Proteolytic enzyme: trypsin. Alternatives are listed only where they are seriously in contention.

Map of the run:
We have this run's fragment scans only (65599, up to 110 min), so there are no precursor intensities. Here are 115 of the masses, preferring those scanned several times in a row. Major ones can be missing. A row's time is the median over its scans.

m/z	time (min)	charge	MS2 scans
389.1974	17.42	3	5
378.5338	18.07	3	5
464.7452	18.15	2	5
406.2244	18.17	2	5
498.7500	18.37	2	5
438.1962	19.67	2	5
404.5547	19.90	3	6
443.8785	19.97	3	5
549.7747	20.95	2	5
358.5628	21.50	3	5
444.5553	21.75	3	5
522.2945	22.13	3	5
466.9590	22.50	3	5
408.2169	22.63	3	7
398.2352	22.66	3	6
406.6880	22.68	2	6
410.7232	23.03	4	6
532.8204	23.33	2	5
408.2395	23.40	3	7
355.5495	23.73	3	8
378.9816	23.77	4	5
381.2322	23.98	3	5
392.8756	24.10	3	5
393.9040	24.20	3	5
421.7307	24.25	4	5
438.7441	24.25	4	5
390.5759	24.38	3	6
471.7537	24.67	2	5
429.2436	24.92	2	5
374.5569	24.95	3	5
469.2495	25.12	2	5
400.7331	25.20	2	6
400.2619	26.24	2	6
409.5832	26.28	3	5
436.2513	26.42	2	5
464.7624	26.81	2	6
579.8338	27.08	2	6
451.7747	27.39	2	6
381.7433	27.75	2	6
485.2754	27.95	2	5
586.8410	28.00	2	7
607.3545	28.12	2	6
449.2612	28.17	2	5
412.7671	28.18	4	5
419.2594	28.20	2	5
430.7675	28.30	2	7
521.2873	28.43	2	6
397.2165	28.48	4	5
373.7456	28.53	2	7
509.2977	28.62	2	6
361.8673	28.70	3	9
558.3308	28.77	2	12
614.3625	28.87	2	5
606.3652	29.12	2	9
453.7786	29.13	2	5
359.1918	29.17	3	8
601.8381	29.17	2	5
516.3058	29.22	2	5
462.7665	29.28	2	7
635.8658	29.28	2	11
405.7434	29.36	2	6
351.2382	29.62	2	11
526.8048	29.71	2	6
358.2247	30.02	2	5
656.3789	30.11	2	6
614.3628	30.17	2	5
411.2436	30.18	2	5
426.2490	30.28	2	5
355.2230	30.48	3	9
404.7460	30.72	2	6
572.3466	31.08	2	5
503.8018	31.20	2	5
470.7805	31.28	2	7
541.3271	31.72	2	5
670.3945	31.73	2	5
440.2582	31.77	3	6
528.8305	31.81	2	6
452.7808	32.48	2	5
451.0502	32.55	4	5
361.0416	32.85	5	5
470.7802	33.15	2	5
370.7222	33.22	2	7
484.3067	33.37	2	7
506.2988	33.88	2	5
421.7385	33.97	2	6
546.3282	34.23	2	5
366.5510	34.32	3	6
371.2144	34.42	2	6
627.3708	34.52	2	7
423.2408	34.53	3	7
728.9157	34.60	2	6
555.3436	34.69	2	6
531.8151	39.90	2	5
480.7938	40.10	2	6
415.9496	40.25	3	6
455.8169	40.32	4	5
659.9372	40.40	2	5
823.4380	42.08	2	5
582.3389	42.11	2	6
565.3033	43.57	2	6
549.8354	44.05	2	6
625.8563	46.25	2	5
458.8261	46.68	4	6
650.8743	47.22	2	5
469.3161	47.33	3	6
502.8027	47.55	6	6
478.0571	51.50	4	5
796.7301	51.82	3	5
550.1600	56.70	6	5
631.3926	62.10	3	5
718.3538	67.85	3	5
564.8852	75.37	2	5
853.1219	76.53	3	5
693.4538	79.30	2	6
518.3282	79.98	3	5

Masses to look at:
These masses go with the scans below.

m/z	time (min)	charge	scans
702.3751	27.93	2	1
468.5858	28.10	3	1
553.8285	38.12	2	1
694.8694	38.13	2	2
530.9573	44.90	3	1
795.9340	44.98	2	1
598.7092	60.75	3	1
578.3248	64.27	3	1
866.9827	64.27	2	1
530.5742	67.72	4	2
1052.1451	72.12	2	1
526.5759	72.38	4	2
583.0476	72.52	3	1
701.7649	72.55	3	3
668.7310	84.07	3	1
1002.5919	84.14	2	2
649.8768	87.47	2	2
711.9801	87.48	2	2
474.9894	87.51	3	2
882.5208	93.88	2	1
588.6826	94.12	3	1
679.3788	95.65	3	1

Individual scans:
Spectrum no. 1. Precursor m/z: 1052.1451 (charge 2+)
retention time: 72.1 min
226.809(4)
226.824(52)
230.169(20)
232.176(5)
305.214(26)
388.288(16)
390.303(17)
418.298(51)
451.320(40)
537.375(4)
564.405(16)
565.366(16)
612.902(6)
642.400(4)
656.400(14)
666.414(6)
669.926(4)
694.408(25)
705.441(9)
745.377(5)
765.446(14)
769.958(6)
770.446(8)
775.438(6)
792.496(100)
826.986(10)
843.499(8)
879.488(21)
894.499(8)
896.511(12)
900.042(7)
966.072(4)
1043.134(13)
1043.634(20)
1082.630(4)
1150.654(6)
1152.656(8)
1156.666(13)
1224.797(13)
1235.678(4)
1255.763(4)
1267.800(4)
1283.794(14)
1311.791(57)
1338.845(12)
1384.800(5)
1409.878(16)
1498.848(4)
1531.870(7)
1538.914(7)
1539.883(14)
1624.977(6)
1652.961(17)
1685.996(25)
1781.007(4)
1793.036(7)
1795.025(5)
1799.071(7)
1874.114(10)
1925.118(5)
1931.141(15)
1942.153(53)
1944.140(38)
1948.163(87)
Fragment ions: y4+ at 792.50 | b6+ at 1311.79 | b1+ at 418.30 | y1+ at 451.32 | intact tag at 305.21 | y9+ at 1686.00 | b3+ at 694.41 | b5+ at 879.49 | parent-NH3++ at 1043.63 | a1+ at 390.30 | b9+ at 1652.96 | y2+ at 564.41 | y7+ at 1409.88 | b2+ at 565.37 | b6++ at 656.40 | a6+ at 1283.79 | b8+ at 1539.88 | b4+ at 765.45 | y5+ at 1224.80 | parent-H2O++ at 1043.13 | y6+ at 1338.85 | b9++ at 826.99 | y7++ at 705.44 | b8++ at 770.45 | y9++ at 843.50 | y8+ at 1538.91 | a9+ at 1624.98 | y8++ at 769.96 | y5++ at 612.90 | a3+ at 666.41 | y6++ at 669.93 | a2+ at 537.38
Likeliest peptide: [TMTpro]-IFEANK[TMTpro]PMLK[TMTpro]
Posterior probability: 99%
Close rivals: none

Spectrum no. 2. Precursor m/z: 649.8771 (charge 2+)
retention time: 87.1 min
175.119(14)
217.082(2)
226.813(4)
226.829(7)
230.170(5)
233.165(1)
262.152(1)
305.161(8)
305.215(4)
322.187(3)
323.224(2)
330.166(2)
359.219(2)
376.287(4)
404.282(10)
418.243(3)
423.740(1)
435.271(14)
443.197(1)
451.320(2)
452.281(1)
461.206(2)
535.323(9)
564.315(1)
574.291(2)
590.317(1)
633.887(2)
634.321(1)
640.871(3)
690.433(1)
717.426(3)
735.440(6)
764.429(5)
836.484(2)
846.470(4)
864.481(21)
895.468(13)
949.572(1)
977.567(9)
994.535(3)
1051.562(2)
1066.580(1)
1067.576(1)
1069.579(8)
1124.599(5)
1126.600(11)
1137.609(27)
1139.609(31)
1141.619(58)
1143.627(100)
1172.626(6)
Fragment ions: b5+ at 864.48 | y1+ at 175.12 | y3+ at 435.27 | y7+ at 895.47 | b1+ at 404.28 | b2+ at 535.32 | b6+ at 977.57 | y2-NH3+ at 305.16 | b4+ at 735.44 | y6+ at 764.43 | a1+ at 376.29 | intact tag at 305.22 | b5-H2O+ at 846.47 | y3-NH3+ at 418.24 | parent-H2O++ at 640.87 | b4-H2O+ at 717.43 | y2+ at 322.19 | a5+ at 836.48 | internal-LSE at 330.17 | internal-MLSE at 461.21 | a6+ at 949.57 | y4+ at 564.32 | y5-NH3+ at 634.32
Likeliest peptide: [TMTpro]-VMLSELFR
Posterior probability: 99%
Close rivals: none

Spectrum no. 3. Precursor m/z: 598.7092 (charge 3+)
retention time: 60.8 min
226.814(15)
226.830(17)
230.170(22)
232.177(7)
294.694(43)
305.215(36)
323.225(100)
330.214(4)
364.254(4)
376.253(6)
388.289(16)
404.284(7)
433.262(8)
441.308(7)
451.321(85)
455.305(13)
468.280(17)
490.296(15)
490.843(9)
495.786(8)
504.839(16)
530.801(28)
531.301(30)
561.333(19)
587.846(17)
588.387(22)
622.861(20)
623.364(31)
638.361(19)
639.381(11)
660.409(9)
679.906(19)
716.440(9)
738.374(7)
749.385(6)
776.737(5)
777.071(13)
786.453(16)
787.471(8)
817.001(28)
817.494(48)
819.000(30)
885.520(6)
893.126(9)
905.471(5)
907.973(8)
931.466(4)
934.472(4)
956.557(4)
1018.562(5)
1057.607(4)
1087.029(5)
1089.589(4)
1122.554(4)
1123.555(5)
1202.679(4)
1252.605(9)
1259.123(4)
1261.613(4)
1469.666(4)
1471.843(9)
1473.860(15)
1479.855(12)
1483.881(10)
Fragment ions: y1+ at 451.32 | intact tag at 305.22 | y4+ at 786.45 | b4++ at 504.84 | b3++ at 455.31 | y3+ at 639.38 | y5+ at 885.52 | y7+ at 1057.61 | y6+ at 956.56
Likeliest peptide: [TMTpro]-K[TMTpro]TAVFMGK[TMTpro]
Posterior probability: 95%
Close rivals: none

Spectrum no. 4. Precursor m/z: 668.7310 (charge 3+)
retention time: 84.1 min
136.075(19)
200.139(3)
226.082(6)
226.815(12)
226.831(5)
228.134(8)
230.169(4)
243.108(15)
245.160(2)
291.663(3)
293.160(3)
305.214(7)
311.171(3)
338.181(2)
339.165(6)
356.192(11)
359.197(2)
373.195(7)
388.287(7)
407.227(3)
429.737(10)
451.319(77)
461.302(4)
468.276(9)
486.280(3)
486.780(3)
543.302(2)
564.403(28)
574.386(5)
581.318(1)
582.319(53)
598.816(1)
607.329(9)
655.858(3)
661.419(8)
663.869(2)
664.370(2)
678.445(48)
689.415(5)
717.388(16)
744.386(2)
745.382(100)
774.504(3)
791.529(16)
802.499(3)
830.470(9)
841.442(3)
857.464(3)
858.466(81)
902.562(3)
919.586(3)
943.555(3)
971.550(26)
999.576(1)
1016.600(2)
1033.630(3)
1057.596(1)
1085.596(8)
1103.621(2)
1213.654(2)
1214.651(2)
Fragment ions: b3+ at 745.38 | b4+ at 858.47 | y1+ at 451.32 | b2+ at 582.32 | y3+ at 678.45 | y2+ at 564.40 | b5+ at 971.55 | immonium Y at 136.08 | y4+ at 791.53 | a3+ at 717.39 | internal-NQ at 243.11 | internal-INQ at 356.19 | b1+ at 468.28 | a4+ at 830.47 | y3-NH3+ at 661.42 | internal-IN at 228.13 | b6+ at 1085.60 | intact tag at 305.21 | a5+ at 943.56 | y6+ at 1033.63 | y4-NH3+ at 774.50 | y5+ at 919.59 | internal-IN-CO at 200.14 | b4-NH3+ at 841.44 | y5-NH3+ at 902.56 | y6-NH3+ at 1016.60 | b7+ isotope at 1214.65 | b7+ at 1213.65 | a6+ at 1057.60
Likeliest peptide: [TMTpro]-YNYLINQLNIK[TMTpro]
Posterior probability: 99%
Close rivals: none

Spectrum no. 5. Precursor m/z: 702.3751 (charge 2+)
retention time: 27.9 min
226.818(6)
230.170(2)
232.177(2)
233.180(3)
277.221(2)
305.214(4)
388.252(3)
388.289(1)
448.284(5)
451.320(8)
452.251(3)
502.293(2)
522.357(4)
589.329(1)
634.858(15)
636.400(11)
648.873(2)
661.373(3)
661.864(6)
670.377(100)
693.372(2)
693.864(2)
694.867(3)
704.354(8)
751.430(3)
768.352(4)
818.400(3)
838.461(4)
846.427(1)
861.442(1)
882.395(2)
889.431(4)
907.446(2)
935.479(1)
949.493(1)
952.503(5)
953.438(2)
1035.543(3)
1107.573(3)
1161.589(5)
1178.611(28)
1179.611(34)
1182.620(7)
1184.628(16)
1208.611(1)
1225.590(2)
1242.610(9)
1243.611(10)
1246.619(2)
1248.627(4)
Fragment ions: parent-CH4SO++ at 670.38 | y3+ at 636.40 | b4-CH4SO+ at 704.35 | y1+ at 451.32 | y6+ at 952.50 | intact tag at 305.21 | b6-CH4SO+ at 889.43 | y2+ at 522.36 | y5+ at 838.46 | b4+ at 768.35 | b5-CH4SO+ at 818.40 | b1+ at 452.25 | y4+ at 751.43 | b5+ at 882.40 | parent-NH3++ at 693.86 | b2-CH4SO+ at 502.29 | b6+ at 953.44 | parent-H2O++ at 693.37 | b3-CH4SO+ at 589.33 | y6-NH3+ at 935.48
Likeliest peptide: [TMTpro]-M[Oxidation]NSDNAK[TMTpro]
Posterior probability: 90%
Close rivals: none

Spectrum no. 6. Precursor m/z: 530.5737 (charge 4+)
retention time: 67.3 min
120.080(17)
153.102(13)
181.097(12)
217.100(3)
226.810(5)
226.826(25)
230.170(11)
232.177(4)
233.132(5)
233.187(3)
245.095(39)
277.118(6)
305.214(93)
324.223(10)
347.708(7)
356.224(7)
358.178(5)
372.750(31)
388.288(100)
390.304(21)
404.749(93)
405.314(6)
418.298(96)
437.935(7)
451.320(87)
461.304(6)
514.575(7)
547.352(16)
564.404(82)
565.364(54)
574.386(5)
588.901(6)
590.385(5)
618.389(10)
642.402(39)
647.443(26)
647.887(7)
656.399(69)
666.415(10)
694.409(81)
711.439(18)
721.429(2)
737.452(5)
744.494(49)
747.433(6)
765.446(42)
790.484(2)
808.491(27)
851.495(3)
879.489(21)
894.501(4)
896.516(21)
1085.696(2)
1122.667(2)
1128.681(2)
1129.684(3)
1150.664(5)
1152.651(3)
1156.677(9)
Compared with scan 1, the neutral mass is about 15.99 Da heavier. Recurring here: that scan's b1+, b2+, b3+, b4+, b5+, b6++, y1+ and y2+. Moved by the same mass, divided by the ion's charge: scan 1's y4+ to 808.49, y9++ to 851.50.
Fragment ions: b1+ at 418.30 | y4++ at 404.75 | intact tag at 305.21 | y1+ at 451.32 | y2+ at 564.40 | b3+ at 694.41 | b6++ at 656.40 | b2+ at 565.36 | y4-CH4SO+ at 744.49 | b4+ at 765.45 | internal-PM[Oxidation] at 245.10 | y4-CH4SO++ at 372.75 | y4+ at 808.49 | y3-CH4SO+ at 647.44 | a1+ at 390.30 | b5+ at 879.49 | y3+ at 711.44 | immonium F at 120.08 | b2-H2O+ at 547.35 | y3-CH4SO++ at 324.22 | internal-ANK[TMTpro] at 618.39 | a3+ at 666.42 | y3++ at 356.22 | y3-NH3++ at 347.71 | parent-CH4SO++++ at 514.58 | b6-NH3++ at 647.89 | internal-FE at 277.12 | b4-H2O+ at 747.43 | a4+ at 737.45 | internal-PM[Oxidation]L at 358.18 | internal-PM[Oxidation]-CO at 217.10 | y9++ at 851.50 | y4-H2O+ at 790.48
Likeliest peptide: [TMTpro]-IFEANK[TMTpro]PM[Oxidation]LK[TMTpro]
Posterior probability: 99%
Close rivals: none

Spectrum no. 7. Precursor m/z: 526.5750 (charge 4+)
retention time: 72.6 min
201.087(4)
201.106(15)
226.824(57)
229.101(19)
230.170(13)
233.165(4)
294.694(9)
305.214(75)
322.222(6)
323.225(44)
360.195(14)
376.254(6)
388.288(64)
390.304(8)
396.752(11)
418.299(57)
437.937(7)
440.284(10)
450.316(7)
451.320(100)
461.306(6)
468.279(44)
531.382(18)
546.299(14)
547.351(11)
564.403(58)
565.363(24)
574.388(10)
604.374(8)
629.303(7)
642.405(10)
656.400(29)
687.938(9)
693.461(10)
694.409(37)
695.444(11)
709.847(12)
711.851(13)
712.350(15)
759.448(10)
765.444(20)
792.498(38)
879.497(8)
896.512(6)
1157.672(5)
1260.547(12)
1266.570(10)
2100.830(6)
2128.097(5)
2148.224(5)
The same neutral mass as scan 1, in a different charge state and at about the same time. The peaks in common include scan 1's b2+, b3+, b4+, b5+, b6++, y1+, y2+ and y4+.
Fragment ions: y1+ at 451.32 | intact tag at 305.21 | y2+ at 564.40 | b1+ at 418.30 | y4+ at 792.50 | b3+ at 694.41 | b6++ at 656.40 | b2+ at 565.36 | b4+ at 765.44 | internal-PM at 229.10 | internal-PM-CO at 201.11 | y4++ at 396.75 | y3+ at 695.44 | b2-H2O+ at 547.35 | a1+ at 390.30 | b5+ at 879.50 | internal-EA at 201.09
Likeliest peptide: [TMTpro]-IFEANK[TMTpro]PMLK[TMTpro]
Posterior probability: 99%
Close rivals: none

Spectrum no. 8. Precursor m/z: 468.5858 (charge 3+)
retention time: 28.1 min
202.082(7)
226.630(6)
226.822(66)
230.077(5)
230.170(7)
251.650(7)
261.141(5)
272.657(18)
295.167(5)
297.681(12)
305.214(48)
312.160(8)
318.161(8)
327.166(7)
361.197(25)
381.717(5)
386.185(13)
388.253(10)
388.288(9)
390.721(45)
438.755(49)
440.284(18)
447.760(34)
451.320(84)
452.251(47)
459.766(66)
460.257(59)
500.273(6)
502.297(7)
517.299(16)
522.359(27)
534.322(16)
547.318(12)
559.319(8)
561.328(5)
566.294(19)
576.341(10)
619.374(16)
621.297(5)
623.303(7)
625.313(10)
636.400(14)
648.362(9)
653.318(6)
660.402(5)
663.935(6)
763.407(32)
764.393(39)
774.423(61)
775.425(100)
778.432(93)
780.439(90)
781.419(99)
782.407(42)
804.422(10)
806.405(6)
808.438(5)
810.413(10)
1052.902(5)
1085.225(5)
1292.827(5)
The same neutral mass as scan 5, at another charge and at about the same time. Recurring here: that scan's b1+, y1+, y2+ and y3+.
Fragment ions: y1+ at 451.32 | intact tag at 305.21 | b1+ at 452.25 | y2+ at 522.36 | b2+ at 566.29 | y3-NH3+ at 619.37 | y3+ at 636.40 | b2-CH4SO+ at 502.30
Likeliest peptide: [TMTpro]-M[Oxidation]NSDNAK[TMTpro]
Posterior probability: 90%
Close rivals: none

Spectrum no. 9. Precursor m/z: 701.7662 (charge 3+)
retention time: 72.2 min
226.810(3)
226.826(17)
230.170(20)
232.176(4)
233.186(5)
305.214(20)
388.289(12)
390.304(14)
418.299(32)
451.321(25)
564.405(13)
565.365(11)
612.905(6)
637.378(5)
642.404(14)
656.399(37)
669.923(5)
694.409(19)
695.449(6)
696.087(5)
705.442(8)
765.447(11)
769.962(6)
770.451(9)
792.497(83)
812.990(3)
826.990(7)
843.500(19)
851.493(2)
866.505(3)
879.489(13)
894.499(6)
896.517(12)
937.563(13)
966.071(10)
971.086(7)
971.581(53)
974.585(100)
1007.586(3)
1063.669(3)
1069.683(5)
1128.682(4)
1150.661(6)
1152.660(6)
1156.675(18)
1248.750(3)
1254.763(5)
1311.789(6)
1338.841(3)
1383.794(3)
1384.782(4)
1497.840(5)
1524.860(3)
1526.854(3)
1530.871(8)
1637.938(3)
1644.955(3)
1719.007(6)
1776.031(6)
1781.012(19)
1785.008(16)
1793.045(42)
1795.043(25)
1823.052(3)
The same neutral mass as scan 1, at another charge and at about the same time. The peaks in common include that scan's y2+, y4+, y5++, y6+, y6++, y7++, y8++ and y9++.
Fragment ions: y4+ at 792.50 | b6++ at 656.40 | b1+ at 418.30 | y1+ at 451.32 | intact tag at 305.21 | b3+ at 694.41 | y9++ at 843.50 | a1+ at 390.30 | b5+ at 879.49 | y2+ at 564.41 | b2+ at 565.37 | b4+ at 765.45 | b8++ at 770.45 | y7++ at 705.44 | b9++ at 826.99 | y5++ at 612.91 | y3+ at 695.45 | y8++ at 769.96 | b6+ at 1311.79 | parent-NH3+++ at 696.09 | y6++ at 669.92 | y6+ at 1338.84 | a5+ at 851.49
Likeliest peptide: [TMTpro]-IFEANK[TMTpro]PMLK[TMTpro]
Posterior probability: 99%
Close rivals: none

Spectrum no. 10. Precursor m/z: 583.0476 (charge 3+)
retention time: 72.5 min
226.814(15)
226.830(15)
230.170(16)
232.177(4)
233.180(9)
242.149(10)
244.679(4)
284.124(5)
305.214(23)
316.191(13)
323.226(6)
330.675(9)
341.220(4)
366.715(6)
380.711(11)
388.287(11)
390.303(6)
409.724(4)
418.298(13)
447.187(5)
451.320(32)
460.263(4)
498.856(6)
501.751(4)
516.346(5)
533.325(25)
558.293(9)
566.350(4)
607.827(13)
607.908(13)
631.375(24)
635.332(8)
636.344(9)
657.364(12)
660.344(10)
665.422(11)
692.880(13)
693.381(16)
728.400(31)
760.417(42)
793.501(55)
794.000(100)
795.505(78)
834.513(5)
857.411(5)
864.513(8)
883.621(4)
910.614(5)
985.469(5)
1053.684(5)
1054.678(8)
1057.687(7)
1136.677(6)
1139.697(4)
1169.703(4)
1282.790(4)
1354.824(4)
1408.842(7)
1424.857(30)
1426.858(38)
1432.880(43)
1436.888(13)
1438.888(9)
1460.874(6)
Fragment ions: y1+ at 451.32 | b2+ at 533.33 | intact tag at 305.21 | y5++ at 607.91 | b1+ at 418.30 | y6++ at 665.42 | b5+ at 864.51 | a1+ at 390.30 | y3++ at 498.86 | y2+ at 883.62
Likeliest peptide: [TMTpro]-LDFALK[TMTpro]K[TMTpro]
Posterior probability: 85%
Close rivals: [TMTpro]-IDFALK[TMTpro]K[TMTpro], 5%
The I/L forms fit the peaks equally well.

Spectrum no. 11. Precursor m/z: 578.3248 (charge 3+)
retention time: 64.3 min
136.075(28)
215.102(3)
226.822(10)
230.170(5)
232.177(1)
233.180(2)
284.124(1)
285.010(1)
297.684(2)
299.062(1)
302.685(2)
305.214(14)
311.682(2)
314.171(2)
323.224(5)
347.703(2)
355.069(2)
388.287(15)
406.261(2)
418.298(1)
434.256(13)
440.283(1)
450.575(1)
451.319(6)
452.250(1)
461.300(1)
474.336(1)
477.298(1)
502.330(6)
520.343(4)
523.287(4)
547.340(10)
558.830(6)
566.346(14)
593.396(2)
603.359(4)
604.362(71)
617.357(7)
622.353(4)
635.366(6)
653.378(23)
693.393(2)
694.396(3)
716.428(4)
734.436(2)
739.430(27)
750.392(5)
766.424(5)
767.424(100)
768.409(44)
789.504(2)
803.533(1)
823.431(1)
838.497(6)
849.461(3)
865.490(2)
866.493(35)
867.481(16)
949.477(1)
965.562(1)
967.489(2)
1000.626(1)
Fragment ions: b4+ at 767.42 | b3+ at 604.36 | y4+ at 768.41 | b5+ at 866.49 | immonium Y at 136.08 | a4+ at 739.43 | y3+ at 653.38 | y5+ at 867.48 | intact tag at 305.21 | y2+ at 566.35 | b1+ at 434.26 | b2+ at 547.34 | a5+ at 838.50 | internal-SK[TMTpro]-H2O at 502.33 | y3-H2O+ at 635.37 | y4-H2O+ at 750.39 | internal-SK[TMTpro] at 520.34 | internal-VD at 215.10 | y5-H2O+ at 849.46 | a1+ at 406.26 | internal-VVD at 314.17 | internal-VDSK[TMTpro] at 734.44 | b6+ at 965.56
Likeliest peptide: [TMTpro]-ELGYVVDSK[TMTpro]D
Posterior probability: 99%
Close rivals: none

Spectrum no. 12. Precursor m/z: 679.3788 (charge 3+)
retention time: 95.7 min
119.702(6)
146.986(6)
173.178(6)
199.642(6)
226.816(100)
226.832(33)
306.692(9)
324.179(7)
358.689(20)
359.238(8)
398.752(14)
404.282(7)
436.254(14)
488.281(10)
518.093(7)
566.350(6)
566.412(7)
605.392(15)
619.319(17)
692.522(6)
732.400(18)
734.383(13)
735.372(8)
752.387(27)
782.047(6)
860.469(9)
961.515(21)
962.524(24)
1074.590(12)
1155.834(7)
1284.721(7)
Fragment ions: b4+ at 752.39 | b6+ at 962.52 | y8+ at 961.52 | y6+ at 732.40 | y5+ at 619.32 | b1+ at 436.25 | b4-H2O+ at 734.38 | y9+ at 1074.59 | y4+ at 488.28 | y7+ at 860.47 | y3+ at 359.24 | b4-NH3+ at 735.37 | y11+ at 1284.72
Likeliest peptide: [TMTpro]-MQTSPLLTQLMEALR
Posterior probability: 99%
Close rivals: none

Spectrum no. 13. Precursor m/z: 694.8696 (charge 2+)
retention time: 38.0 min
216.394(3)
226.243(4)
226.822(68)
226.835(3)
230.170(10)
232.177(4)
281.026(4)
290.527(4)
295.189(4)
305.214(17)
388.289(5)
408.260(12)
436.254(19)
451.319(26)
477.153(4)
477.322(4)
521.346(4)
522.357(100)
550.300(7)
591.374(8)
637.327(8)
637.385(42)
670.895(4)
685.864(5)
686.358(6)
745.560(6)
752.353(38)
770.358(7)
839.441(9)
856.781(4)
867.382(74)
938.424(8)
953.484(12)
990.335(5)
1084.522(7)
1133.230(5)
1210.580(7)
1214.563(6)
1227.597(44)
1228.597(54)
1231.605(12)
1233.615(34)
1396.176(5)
Compared with scan 5, the neutral mass is about 15.01 Da lighter. The peaks in common include that scan's y1+ and y2+. Shifted by that mass: scan 5's b5+ to 867.38, b6+ to 938.42.
Fragment ions: y2+ at 522.36 | b5+ at 867.38 | y3+ at 637.39 | b4+ at 752.35 | y1+ at 451.32 | b1+ at 436.25 | intact tag at 305.21 | y6+ at 953.48 | a1+ at 408.26 | y5+ at 839.44 | b6+ at 938.42 | b3+ at 637.33 | b2+ at 550.30 | parent-NH3++ at 686.36 | parent-H2O++ at 685.86
Likeliest peptide: [TMTpro]-MNSDN[Deamidated]AK[TMTpro]
Posterior probability: 99%
Close rivals: none

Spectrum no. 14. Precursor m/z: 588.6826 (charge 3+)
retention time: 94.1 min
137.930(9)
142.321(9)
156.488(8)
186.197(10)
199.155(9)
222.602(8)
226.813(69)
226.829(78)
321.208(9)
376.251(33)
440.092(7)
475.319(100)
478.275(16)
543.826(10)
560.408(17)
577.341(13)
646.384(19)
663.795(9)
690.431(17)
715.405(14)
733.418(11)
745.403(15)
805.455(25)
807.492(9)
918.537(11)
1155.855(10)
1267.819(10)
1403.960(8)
Fragment ions: b2+ at 475.32 | y7+ at 805.46 | b4+ at 646.38 | y6+ at 690.43 | y4+ at 478.28 | b5-H2O+ at 715.41 | y5+ at 577.34 | y8+ at 918.54 | b5+ at 733.42
Likeliest peptide: [TMTpro]-LGGNSLLDLVVFGR
Posterior probability: 99%
Close rivals: none

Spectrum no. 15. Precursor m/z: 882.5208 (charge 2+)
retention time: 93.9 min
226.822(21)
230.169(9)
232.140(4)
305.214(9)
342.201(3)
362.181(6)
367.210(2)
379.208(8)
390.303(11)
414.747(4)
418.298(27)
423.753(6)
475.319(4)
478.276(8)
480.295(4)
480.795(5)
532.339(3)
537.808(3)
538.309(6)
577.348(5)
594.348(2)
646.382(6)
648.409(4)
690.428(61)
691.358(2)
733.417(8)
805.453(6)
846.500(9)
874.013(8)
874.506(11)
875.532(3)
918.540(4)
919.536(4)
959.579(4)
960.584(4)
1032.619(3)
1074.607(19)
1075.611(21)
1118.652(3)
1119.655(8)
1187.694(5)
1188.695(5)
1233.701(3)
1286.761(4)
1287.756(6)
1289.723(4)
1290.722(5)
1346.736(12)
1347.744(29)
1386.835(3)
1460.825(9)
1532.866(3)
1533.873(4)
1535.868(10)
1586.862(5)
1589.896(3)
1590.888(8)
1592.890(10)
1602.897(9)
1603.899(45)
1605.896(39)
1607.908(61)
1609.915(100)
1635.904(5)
The same neutral mass as scan 14, in a different charge state and at about the same time. Recurring here: scan 14's b2+, b4+, b5+, y4+, y5+, y6+, y7+ and y8+.
Fragment ions: y6+ at 690.43 | b1+ at 418.30 | b8+ isotope at 1075.61 | b8+ at 1074.61 | y13+ at 1346.74 | a1+ at 390.30 | b6+ at 846.50 | intact tag at 305.21 | y4+ at 478.28 | parent-NH3++ at 874.01 | b5+ at 733.42 | y3+ at 379.21 | y7+ at 805.45 | b4+ at 646.38 | y3-NH3+ at 362.18 | b10+ isotope at 1287.76 | y12+ isotope at 1290.72 | b9+ isotope at 1188.70 | y5+ at 577.35 | b9+ at 1187.69 | b2+ at 475.32 | y8+ isotope at 919.54 | y8+ at 918.54 | b7+ isotope at 960.58 | y2+ at 232.14 | b10+ at 1286.76 | b7+ at 959.58 | y12+ at 1289.72 | b3+ at 532.34 | internal-LLD at 342.20 | y10+ at 1118.65
Likeliest peptide: [TMTpro]-LGGNSLLDLVVFGR
Posterior probability: 99%
Close rivals: none

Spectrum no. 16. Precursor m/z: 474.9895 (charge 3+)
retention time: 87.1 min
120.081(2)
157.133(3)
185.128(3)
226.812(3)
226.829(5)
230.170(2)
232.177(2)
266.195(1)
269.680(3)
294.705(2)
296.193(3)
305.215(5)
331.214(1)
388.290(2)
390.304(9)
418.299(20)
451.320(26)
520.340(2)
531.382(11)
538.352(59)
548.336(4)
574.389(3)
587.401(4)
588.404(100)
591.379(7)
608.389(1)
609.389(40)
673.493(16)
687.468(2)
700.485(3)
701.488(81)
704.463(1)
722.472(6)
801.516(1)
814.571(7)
Fragment ions: b3+ at 588.40 | b4+ at 701.49 | y2+ at 538.35 | y3+ at 609.39 | y1+ at 451.32 | b1+ at 418.30 | a4+ at 673.49 | b2+ at 531.38 | a1+ at 390.30 | y3-H2O+ at 591.38 | b5+ at 814.57 | y4+ at 722.47 | intact tag at 305.22 | y3-H2O++ at 296.19 | internal-LA at 185.13 | internal-LA-CO at 157.13 | y2++ at 269.68 | y2-H2O+ at 520.34 | y4-H2O+ at 704.46
Likeliest peptide: [TMTpro]-ILGILASK[TMTpro]
Posterior probability: 99%
Close rivals: none

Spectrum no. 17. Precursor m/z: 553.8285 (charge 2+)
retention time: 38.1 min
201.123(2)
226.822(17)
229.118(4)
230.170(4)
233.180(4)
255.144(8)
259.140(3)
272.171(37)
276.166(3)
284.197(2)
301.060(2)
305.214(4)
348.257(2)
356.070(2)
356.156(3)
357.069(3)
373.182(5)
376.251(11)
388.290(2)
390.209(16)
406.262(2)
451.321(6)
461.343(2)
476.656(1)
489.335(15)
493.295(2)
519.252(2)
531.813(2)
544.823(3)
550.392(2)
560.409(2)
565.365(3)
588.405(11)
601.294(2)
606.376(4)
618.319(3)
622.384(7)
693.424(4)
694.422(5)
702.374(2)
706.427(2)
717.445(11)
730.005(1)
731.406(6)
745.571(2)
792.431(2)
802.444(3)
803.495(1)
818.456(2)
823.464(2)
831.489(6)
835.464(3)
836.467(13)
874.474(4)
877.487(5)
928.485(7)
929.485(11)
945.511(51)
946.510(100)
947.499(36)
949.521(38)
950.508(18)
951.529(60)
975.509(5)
Fragment ions: y3+ at 390.21 | b2+ at 489.34 | b4+ at 717.45 | b3+ at 588.41 | b1+ at 376.25 | b5+ at 831.49 | y6+ at 731.41 | y3-NH3+ at 373.18 | intact tag at 305.21 | y2-NH3+ at 259.14 | y5+ at 618.32 | y2+ at 276.17 | parent-H2O++ at 544.82 | a1+ at 348.26 | y4+ at 519.25 | a3+ at 560.41 | y5-NH3+ at 601.29 | a2+ at 461.34 | a5+ at 803.50
Likeliest peptide: [TMTpro]-AIVENTR
Posterior probability: 99%
Close rivals: none

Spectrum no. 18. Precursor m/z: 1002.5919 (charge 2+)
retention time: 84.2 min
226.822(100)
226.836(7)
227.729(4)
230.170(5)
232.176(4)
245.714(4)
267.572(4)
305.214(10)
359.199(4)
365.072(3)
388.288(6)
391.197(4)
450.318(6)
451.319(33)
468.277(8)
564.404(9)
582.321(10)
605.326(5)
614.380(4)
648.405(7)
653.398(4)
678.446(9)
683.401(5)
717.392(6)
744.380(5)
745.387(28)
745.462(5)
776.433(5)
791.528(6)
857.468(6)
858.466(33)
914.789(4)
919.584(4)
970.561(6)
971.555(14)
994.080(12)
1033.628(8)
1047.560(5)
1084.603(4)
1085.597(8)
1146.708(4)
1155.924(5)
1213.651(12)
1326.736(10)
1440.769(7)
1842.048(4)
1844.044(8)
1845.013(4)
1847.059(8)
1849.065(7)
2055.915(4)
The same neutral mass as scan 4, at another charge and at about the same time. Shared peaks include that scan's b6+, b7+, y1+, y2+, y3+, y4+, y5+ and y6+.
Fragment ions: b4+ at 858.47 | y1+ at 451.32 | b3+ at 745.39 | b5+ at 971.56 | b7+ at 1213.65 | parent-NH3++ at 994.08 | b8+ at 1326.74 | intact tag at 305.21 | b2+ at 582.32 | y3+ at 678.45 | y2+ at 564.40 | b1+ at 468.28 | y6+ at 1033.63 | b6+ at 1085.60 | b9+ at 1440.77 | a3+ at 717.39 | y4+ at 791.53 | internal-NYL at 391.20 | y7+ at 1146.71 | y5+ at 919.58
Likeliest peptide: [TMTpro]-YNYLINQLNIK[TMTpro]
Posterior probability: 99%
Close rivals: none

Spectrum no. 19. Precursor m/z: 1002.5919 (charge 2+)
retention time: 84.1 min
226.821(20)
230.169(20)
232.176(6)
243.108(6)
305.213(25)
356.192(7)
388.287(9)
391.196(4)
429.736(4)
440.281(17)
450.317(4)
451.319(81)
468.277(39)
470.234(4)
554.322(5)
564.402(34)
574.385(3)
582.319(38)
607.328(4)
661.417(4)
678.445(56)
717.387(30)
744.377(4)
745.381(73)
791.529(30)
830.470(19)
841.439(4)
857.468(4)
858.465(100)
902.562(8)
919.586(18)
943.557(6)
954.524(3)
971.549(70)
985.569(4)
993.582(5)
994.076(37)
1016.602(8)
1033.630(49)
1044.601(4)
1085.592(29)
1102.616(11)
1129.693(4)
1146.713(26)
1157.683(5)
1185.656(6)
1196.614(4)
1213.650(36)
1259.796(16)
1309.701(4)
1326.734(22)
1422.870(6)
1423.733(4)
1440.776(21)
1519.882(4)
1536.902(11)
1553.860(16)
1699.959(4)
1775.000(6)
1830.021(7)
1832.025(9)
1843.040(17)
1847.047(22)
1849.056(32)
Same precursor as scan 18 and at about the same time. Recurring here: scan 18's b9+, y1+, y2+, y3+, y4+, y5+, y6+ and y7+.
Fragment ions: b4+ at 858.47 | y1+ at 451.32 | b3+ at 745.38 | b5+ at 971.55 | y3+ at 678.45 | y6+ at 1033.63 | b1+ at 468.28 | b2+ at 582.32 | parent-NH3++ at 994.08 | b7+ at 1213.65 | y2+ at 564.40 | a3+ at 717.39 | y4+ at 791.53 | b6+ at 1085.59 | y7+ at 1146.71 | intact tag at 305.21 | b8+ at 1326.73 | b9+ at 1440.78 | a4+ at 830.47 | y5+ at 919.59 | a1+ at 440.28 | y8+ at 1259.80 | b10+ at 1553.86 | y10+ at 1536.90 | y6-NH3+ at 1016.60 | y5-NH3+ at 902.56 | internal-INQ at 356.19 | a5+ at 943.56 | y9+ at 1422.87 | internal-NQ at 243.11 | a7+ at 1185.66 | a2+ at 554.32 | parent-H2O++ at 993.58 | internal-NQLN at 470.23 | b7-NH3+ at 1196.61 | internal-NYL at 391.20 | y10-NH3+ at 1519.88 | b4-NH3+ at 841.44 | y7-NH3+ at 1129.69 | y3-NH3+ at 661.42 | b8-NH3+ at 1309.70 | b5-NH3+ at 954.52
Likeliest peptide: [TMTpro]-YNYLINQLNIK[TMTpro]
Posterior probability: 99%
Close rivals: none

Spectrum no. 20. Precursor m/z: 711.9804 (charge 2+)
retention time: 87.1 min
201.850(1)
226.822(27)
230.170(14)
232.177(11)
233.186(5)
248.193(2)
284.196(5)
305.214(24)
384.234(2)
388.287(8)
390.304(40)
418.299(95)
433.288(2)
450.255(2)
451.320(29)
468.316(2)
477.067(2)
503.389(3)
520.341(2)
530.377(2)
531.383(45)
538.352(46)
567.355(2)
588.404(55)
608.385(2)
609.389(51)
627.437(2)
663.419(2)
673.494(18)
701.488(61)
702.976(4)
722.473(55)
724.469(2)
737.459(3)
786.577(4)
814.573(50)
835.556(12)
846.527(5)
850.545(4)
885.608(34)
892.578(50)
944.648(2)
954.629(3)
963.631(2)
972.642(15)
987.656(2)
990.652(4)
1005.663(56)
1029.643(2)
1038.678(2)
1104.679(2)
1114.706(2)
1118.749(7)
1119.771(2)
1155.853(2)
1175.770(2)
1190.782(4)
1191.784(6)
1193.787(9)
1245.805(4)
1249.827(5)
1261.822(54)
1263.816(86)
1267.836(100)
The same neutral mass as scan 16, at another charge and at about the same time. Recurring here: scan 16's b2+, b3+, b4+, b5+, y1+, y2+, y3+ and y4+.
Fragment ions: b1+ at 418.30 | b4+ at 701.49 | y7+ at 1005.66 | y4+ at 722.47 | b3+ at 588.40 | y3+ at 609.39 | y6+ at 892.58 | b5+ at 814.57 | y2+ at 538.35 | b2+ at 531.38 | a1+ at 390.30 | b6+ at 885.61 | y1+ at 451.32 | intact tag at 305.21 | a4+ at 673.49 | b7+ at 972.64 | y5+ at 835.56 | internal-LGI at 284.20 | a5+ at 786.58 | parent-H2O++ at 702.98 | b7-H2O+ at 954.63 | a2+ at 503.39 | a7+ at 944.65 | y7-H2O+ at 987.66 | y2-H2O+ at 520.34
Likeliest peptide: [TMTpro]-ILGILASK[TMTpro]
Posterior probability: 99%
Close rivals: none

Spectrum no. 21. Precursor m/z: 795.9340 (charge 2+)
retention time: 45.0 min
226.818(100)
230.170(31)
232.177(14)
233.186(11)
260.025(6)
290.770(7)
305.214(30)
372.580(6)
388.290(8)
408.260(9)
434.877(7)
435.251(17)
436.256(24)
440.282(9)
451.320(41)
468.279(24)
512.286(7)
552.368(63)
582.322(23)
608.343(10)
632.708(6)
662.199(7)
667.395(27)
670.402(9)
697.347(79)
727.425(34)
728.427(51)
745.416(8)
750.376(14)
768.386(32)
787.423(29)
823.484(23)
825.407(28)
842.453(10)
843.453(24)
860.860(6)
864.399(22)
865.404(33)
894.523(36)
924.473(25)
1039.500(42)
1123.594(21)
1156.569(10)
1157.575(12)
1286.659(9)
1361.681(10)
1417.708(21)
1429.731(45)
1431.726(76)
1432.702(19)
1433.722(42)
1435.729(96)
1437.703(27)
Fragment ions: b3+ at 697.35 | y2+ at 552.37 | b7+ at 1039.50 | y1+ at 451.32 | y6+ at 894.52 | b4+ at 768.39 | intact tag at 305.21 | parent-NH3++ at 787.42 | b5+ at 825.41 | y3+ at 667.40 | b6+ at 924.47 | b1+ at 468.28 | b2+ at 582.32 | y5+ at 823.48 | y8+ at 1123.59 | b4-H2O+ at 750.38 | a1+ at 440.28
Likeliest peptide: [TMTpro]-YNDAGVDTK[TMTpro]
Posterior probability: 99%
Close rivals: none

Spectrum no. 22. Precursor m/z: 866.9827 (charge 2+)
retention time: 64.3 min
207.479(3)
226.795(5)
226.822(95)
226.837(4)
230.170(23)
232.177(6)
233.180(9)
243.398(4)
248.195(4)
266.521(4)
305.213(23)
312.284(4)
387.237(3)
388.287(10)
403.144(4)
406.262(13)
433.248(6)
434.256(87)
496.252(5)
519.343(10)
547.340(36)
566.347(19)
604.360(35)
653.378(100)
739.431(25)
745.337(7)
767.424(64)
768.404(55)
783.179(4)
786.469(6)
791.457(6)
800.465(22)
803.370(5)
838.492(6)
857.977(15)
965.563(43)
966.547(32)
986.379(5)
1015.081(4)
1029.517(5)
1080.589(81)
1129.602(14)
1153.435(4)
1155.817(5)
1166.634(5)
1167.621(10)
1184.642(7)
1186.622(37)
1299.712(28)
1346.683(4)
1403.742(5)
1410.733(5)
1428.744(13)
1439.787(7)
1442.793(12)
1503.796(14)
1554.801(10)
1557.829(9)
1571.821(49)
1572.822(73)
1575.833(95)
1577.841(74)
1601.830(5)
Same neutral mass as scan 11, in a different charge state and at about the same time. Shared peaks include that scan's b1+, b2+, b3+, b4+, b6+, y2+, y3+ and y4+.
Fragment ions: y3+ at 653.38 | b1+ at 434.26 | b7+ at 1080.59 | b4+ at 767.42 | y4+ at 768.40 | b6+ at 965.56 | y8+ at 1186.62 | b2+ at 547.34 | b3+ at 604.36 | y6+ at 966.55 | y9+ at 1299.71 | a4+ at 739.43 | intact tag at 305.21 | b9++ at 800.47 | y2+ at 566.35 | parent-H2O++ at 857.98 | y7+ at 1129.60 | a1+ at 406.26 | b8+ at 1167.62 | a2+ at 519.34 | b9-H2O++ at 791.46
Likeliest peptide: [TMTpro]-ELGYVVDSK[TMTpro]D
Posterior probability: 99%
Close rivals: none

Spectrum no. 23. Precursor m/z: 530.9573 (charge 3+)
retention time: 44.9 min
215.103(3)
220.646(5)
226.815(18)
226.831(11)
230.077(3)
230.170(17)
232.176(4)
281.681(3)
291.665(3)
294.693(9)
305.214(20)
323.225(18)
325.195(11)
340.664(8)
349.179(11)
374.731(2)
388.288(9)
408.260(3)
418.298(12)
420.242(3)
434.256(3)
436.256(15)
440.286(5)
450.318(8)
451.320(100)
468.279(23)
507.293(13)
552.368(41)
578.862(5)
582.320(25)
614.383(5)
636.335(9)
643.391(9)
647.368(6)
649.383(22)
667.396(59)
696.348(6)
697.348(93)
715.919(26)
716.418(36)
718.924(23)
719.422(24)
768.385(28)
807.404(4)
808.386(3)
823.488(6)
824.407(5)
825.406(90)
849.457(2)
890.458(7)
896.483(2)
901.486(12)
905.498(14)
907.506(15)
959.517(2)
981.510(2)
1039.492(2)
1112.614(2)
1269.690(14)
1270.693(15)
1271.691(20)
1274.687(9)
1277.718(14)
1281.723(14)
Same neutral mass as scan 21, in a different charge state and at about the same time. Recurring here: scan 21's b2+, b3+, b4+, b5+, y1+, y2+, y3+ and y5+.
Fragment ions: y1+ at 451.32 | b3+ at 697.35 | b5+ at 825.41 | y3+ at 667.40 | y2+ at 552.37 | b4+ at 768.39 | b2+ at 582.32 | b1+ at 468.28 | y3-H2O+ at 649.38 | intact tag at 305.21 | y3-H2O++ at 325.20 | y5+ at 823.49 | a1+ at 440.29 | b5-NH3+ at 808.39 | internal-VD at 215.10 | internal-ND at 230.08 | y4-H2O++ at 374.73
Likeliest peptide: [TMTpro]-YNDAGVDTK[TMTpro]
Posterior probability: 99%
Close rivals: none

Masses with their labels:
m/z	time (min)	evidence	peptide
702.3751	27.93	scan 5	[TMTpro]-M[Oxidation]NSDNAK[TMTpro]
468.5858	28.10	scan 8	[TMTpro]-M[Oxidation]NSDNAK[TMTpro]
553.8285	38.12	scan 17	[TMTpro]-AIVENTR
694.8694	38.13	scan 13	[TMTpro]-MNSDN[Deamidated]AK[TMTpro]
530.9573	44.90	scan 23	[TMTpro]-YNDAGVDTK[TMTpro]
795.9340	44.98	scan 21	[TMTpro]-YNDAGVDTK[TMTpro]
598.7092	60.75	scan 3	[TMTpro]-K[TMTpro]TAVFMGK[TMTpro]
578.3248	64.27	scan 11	[TMTpro]-ELGYVVDSK[TMTpro]D
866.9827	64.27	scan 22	[TMTpro]-ELGYVVDSK[TMTpro]D
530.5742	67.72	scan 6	[TMTpro]-IFEANK[TMTpro]PM[Oxidation]LK[TMTpro]
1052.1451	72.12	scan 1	[TMTpro]-IFEANK[TMTpro]PMLK[TMTpro]
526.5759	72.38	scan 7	[TMTpro]-IFEANK[TMTpro]PMLK[TMTpro]
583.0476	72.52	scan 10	[TMTpro]-LDFALK[TMTpro]K[TMTpro]
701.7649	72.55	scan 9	[TMTpro]-IFEANK[TMTpro]PMLK[TMTpro]
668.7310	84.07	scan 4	[TMTpro]-YNYLINQLNIK[TMTpro]
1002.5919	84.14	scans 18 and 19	[TMTpro]-YNYLINQLNIK[TMTpro]
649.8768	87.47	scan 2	[TMTpro]-VMLSELFR
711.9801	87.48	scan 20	[TMTpro]-ILGILASK[TMTpro]
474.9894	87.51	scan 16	[TMTpro]-ILGILASK[TMTpro]
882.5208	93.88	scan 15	[TMTpro]-LGGNSLLDLVVFGR
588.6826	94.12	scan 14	[TMTpro]-LGGNSLLDLVVFGR
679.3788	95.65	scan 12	[TMTpro]-MQTSPLLTQLMEALR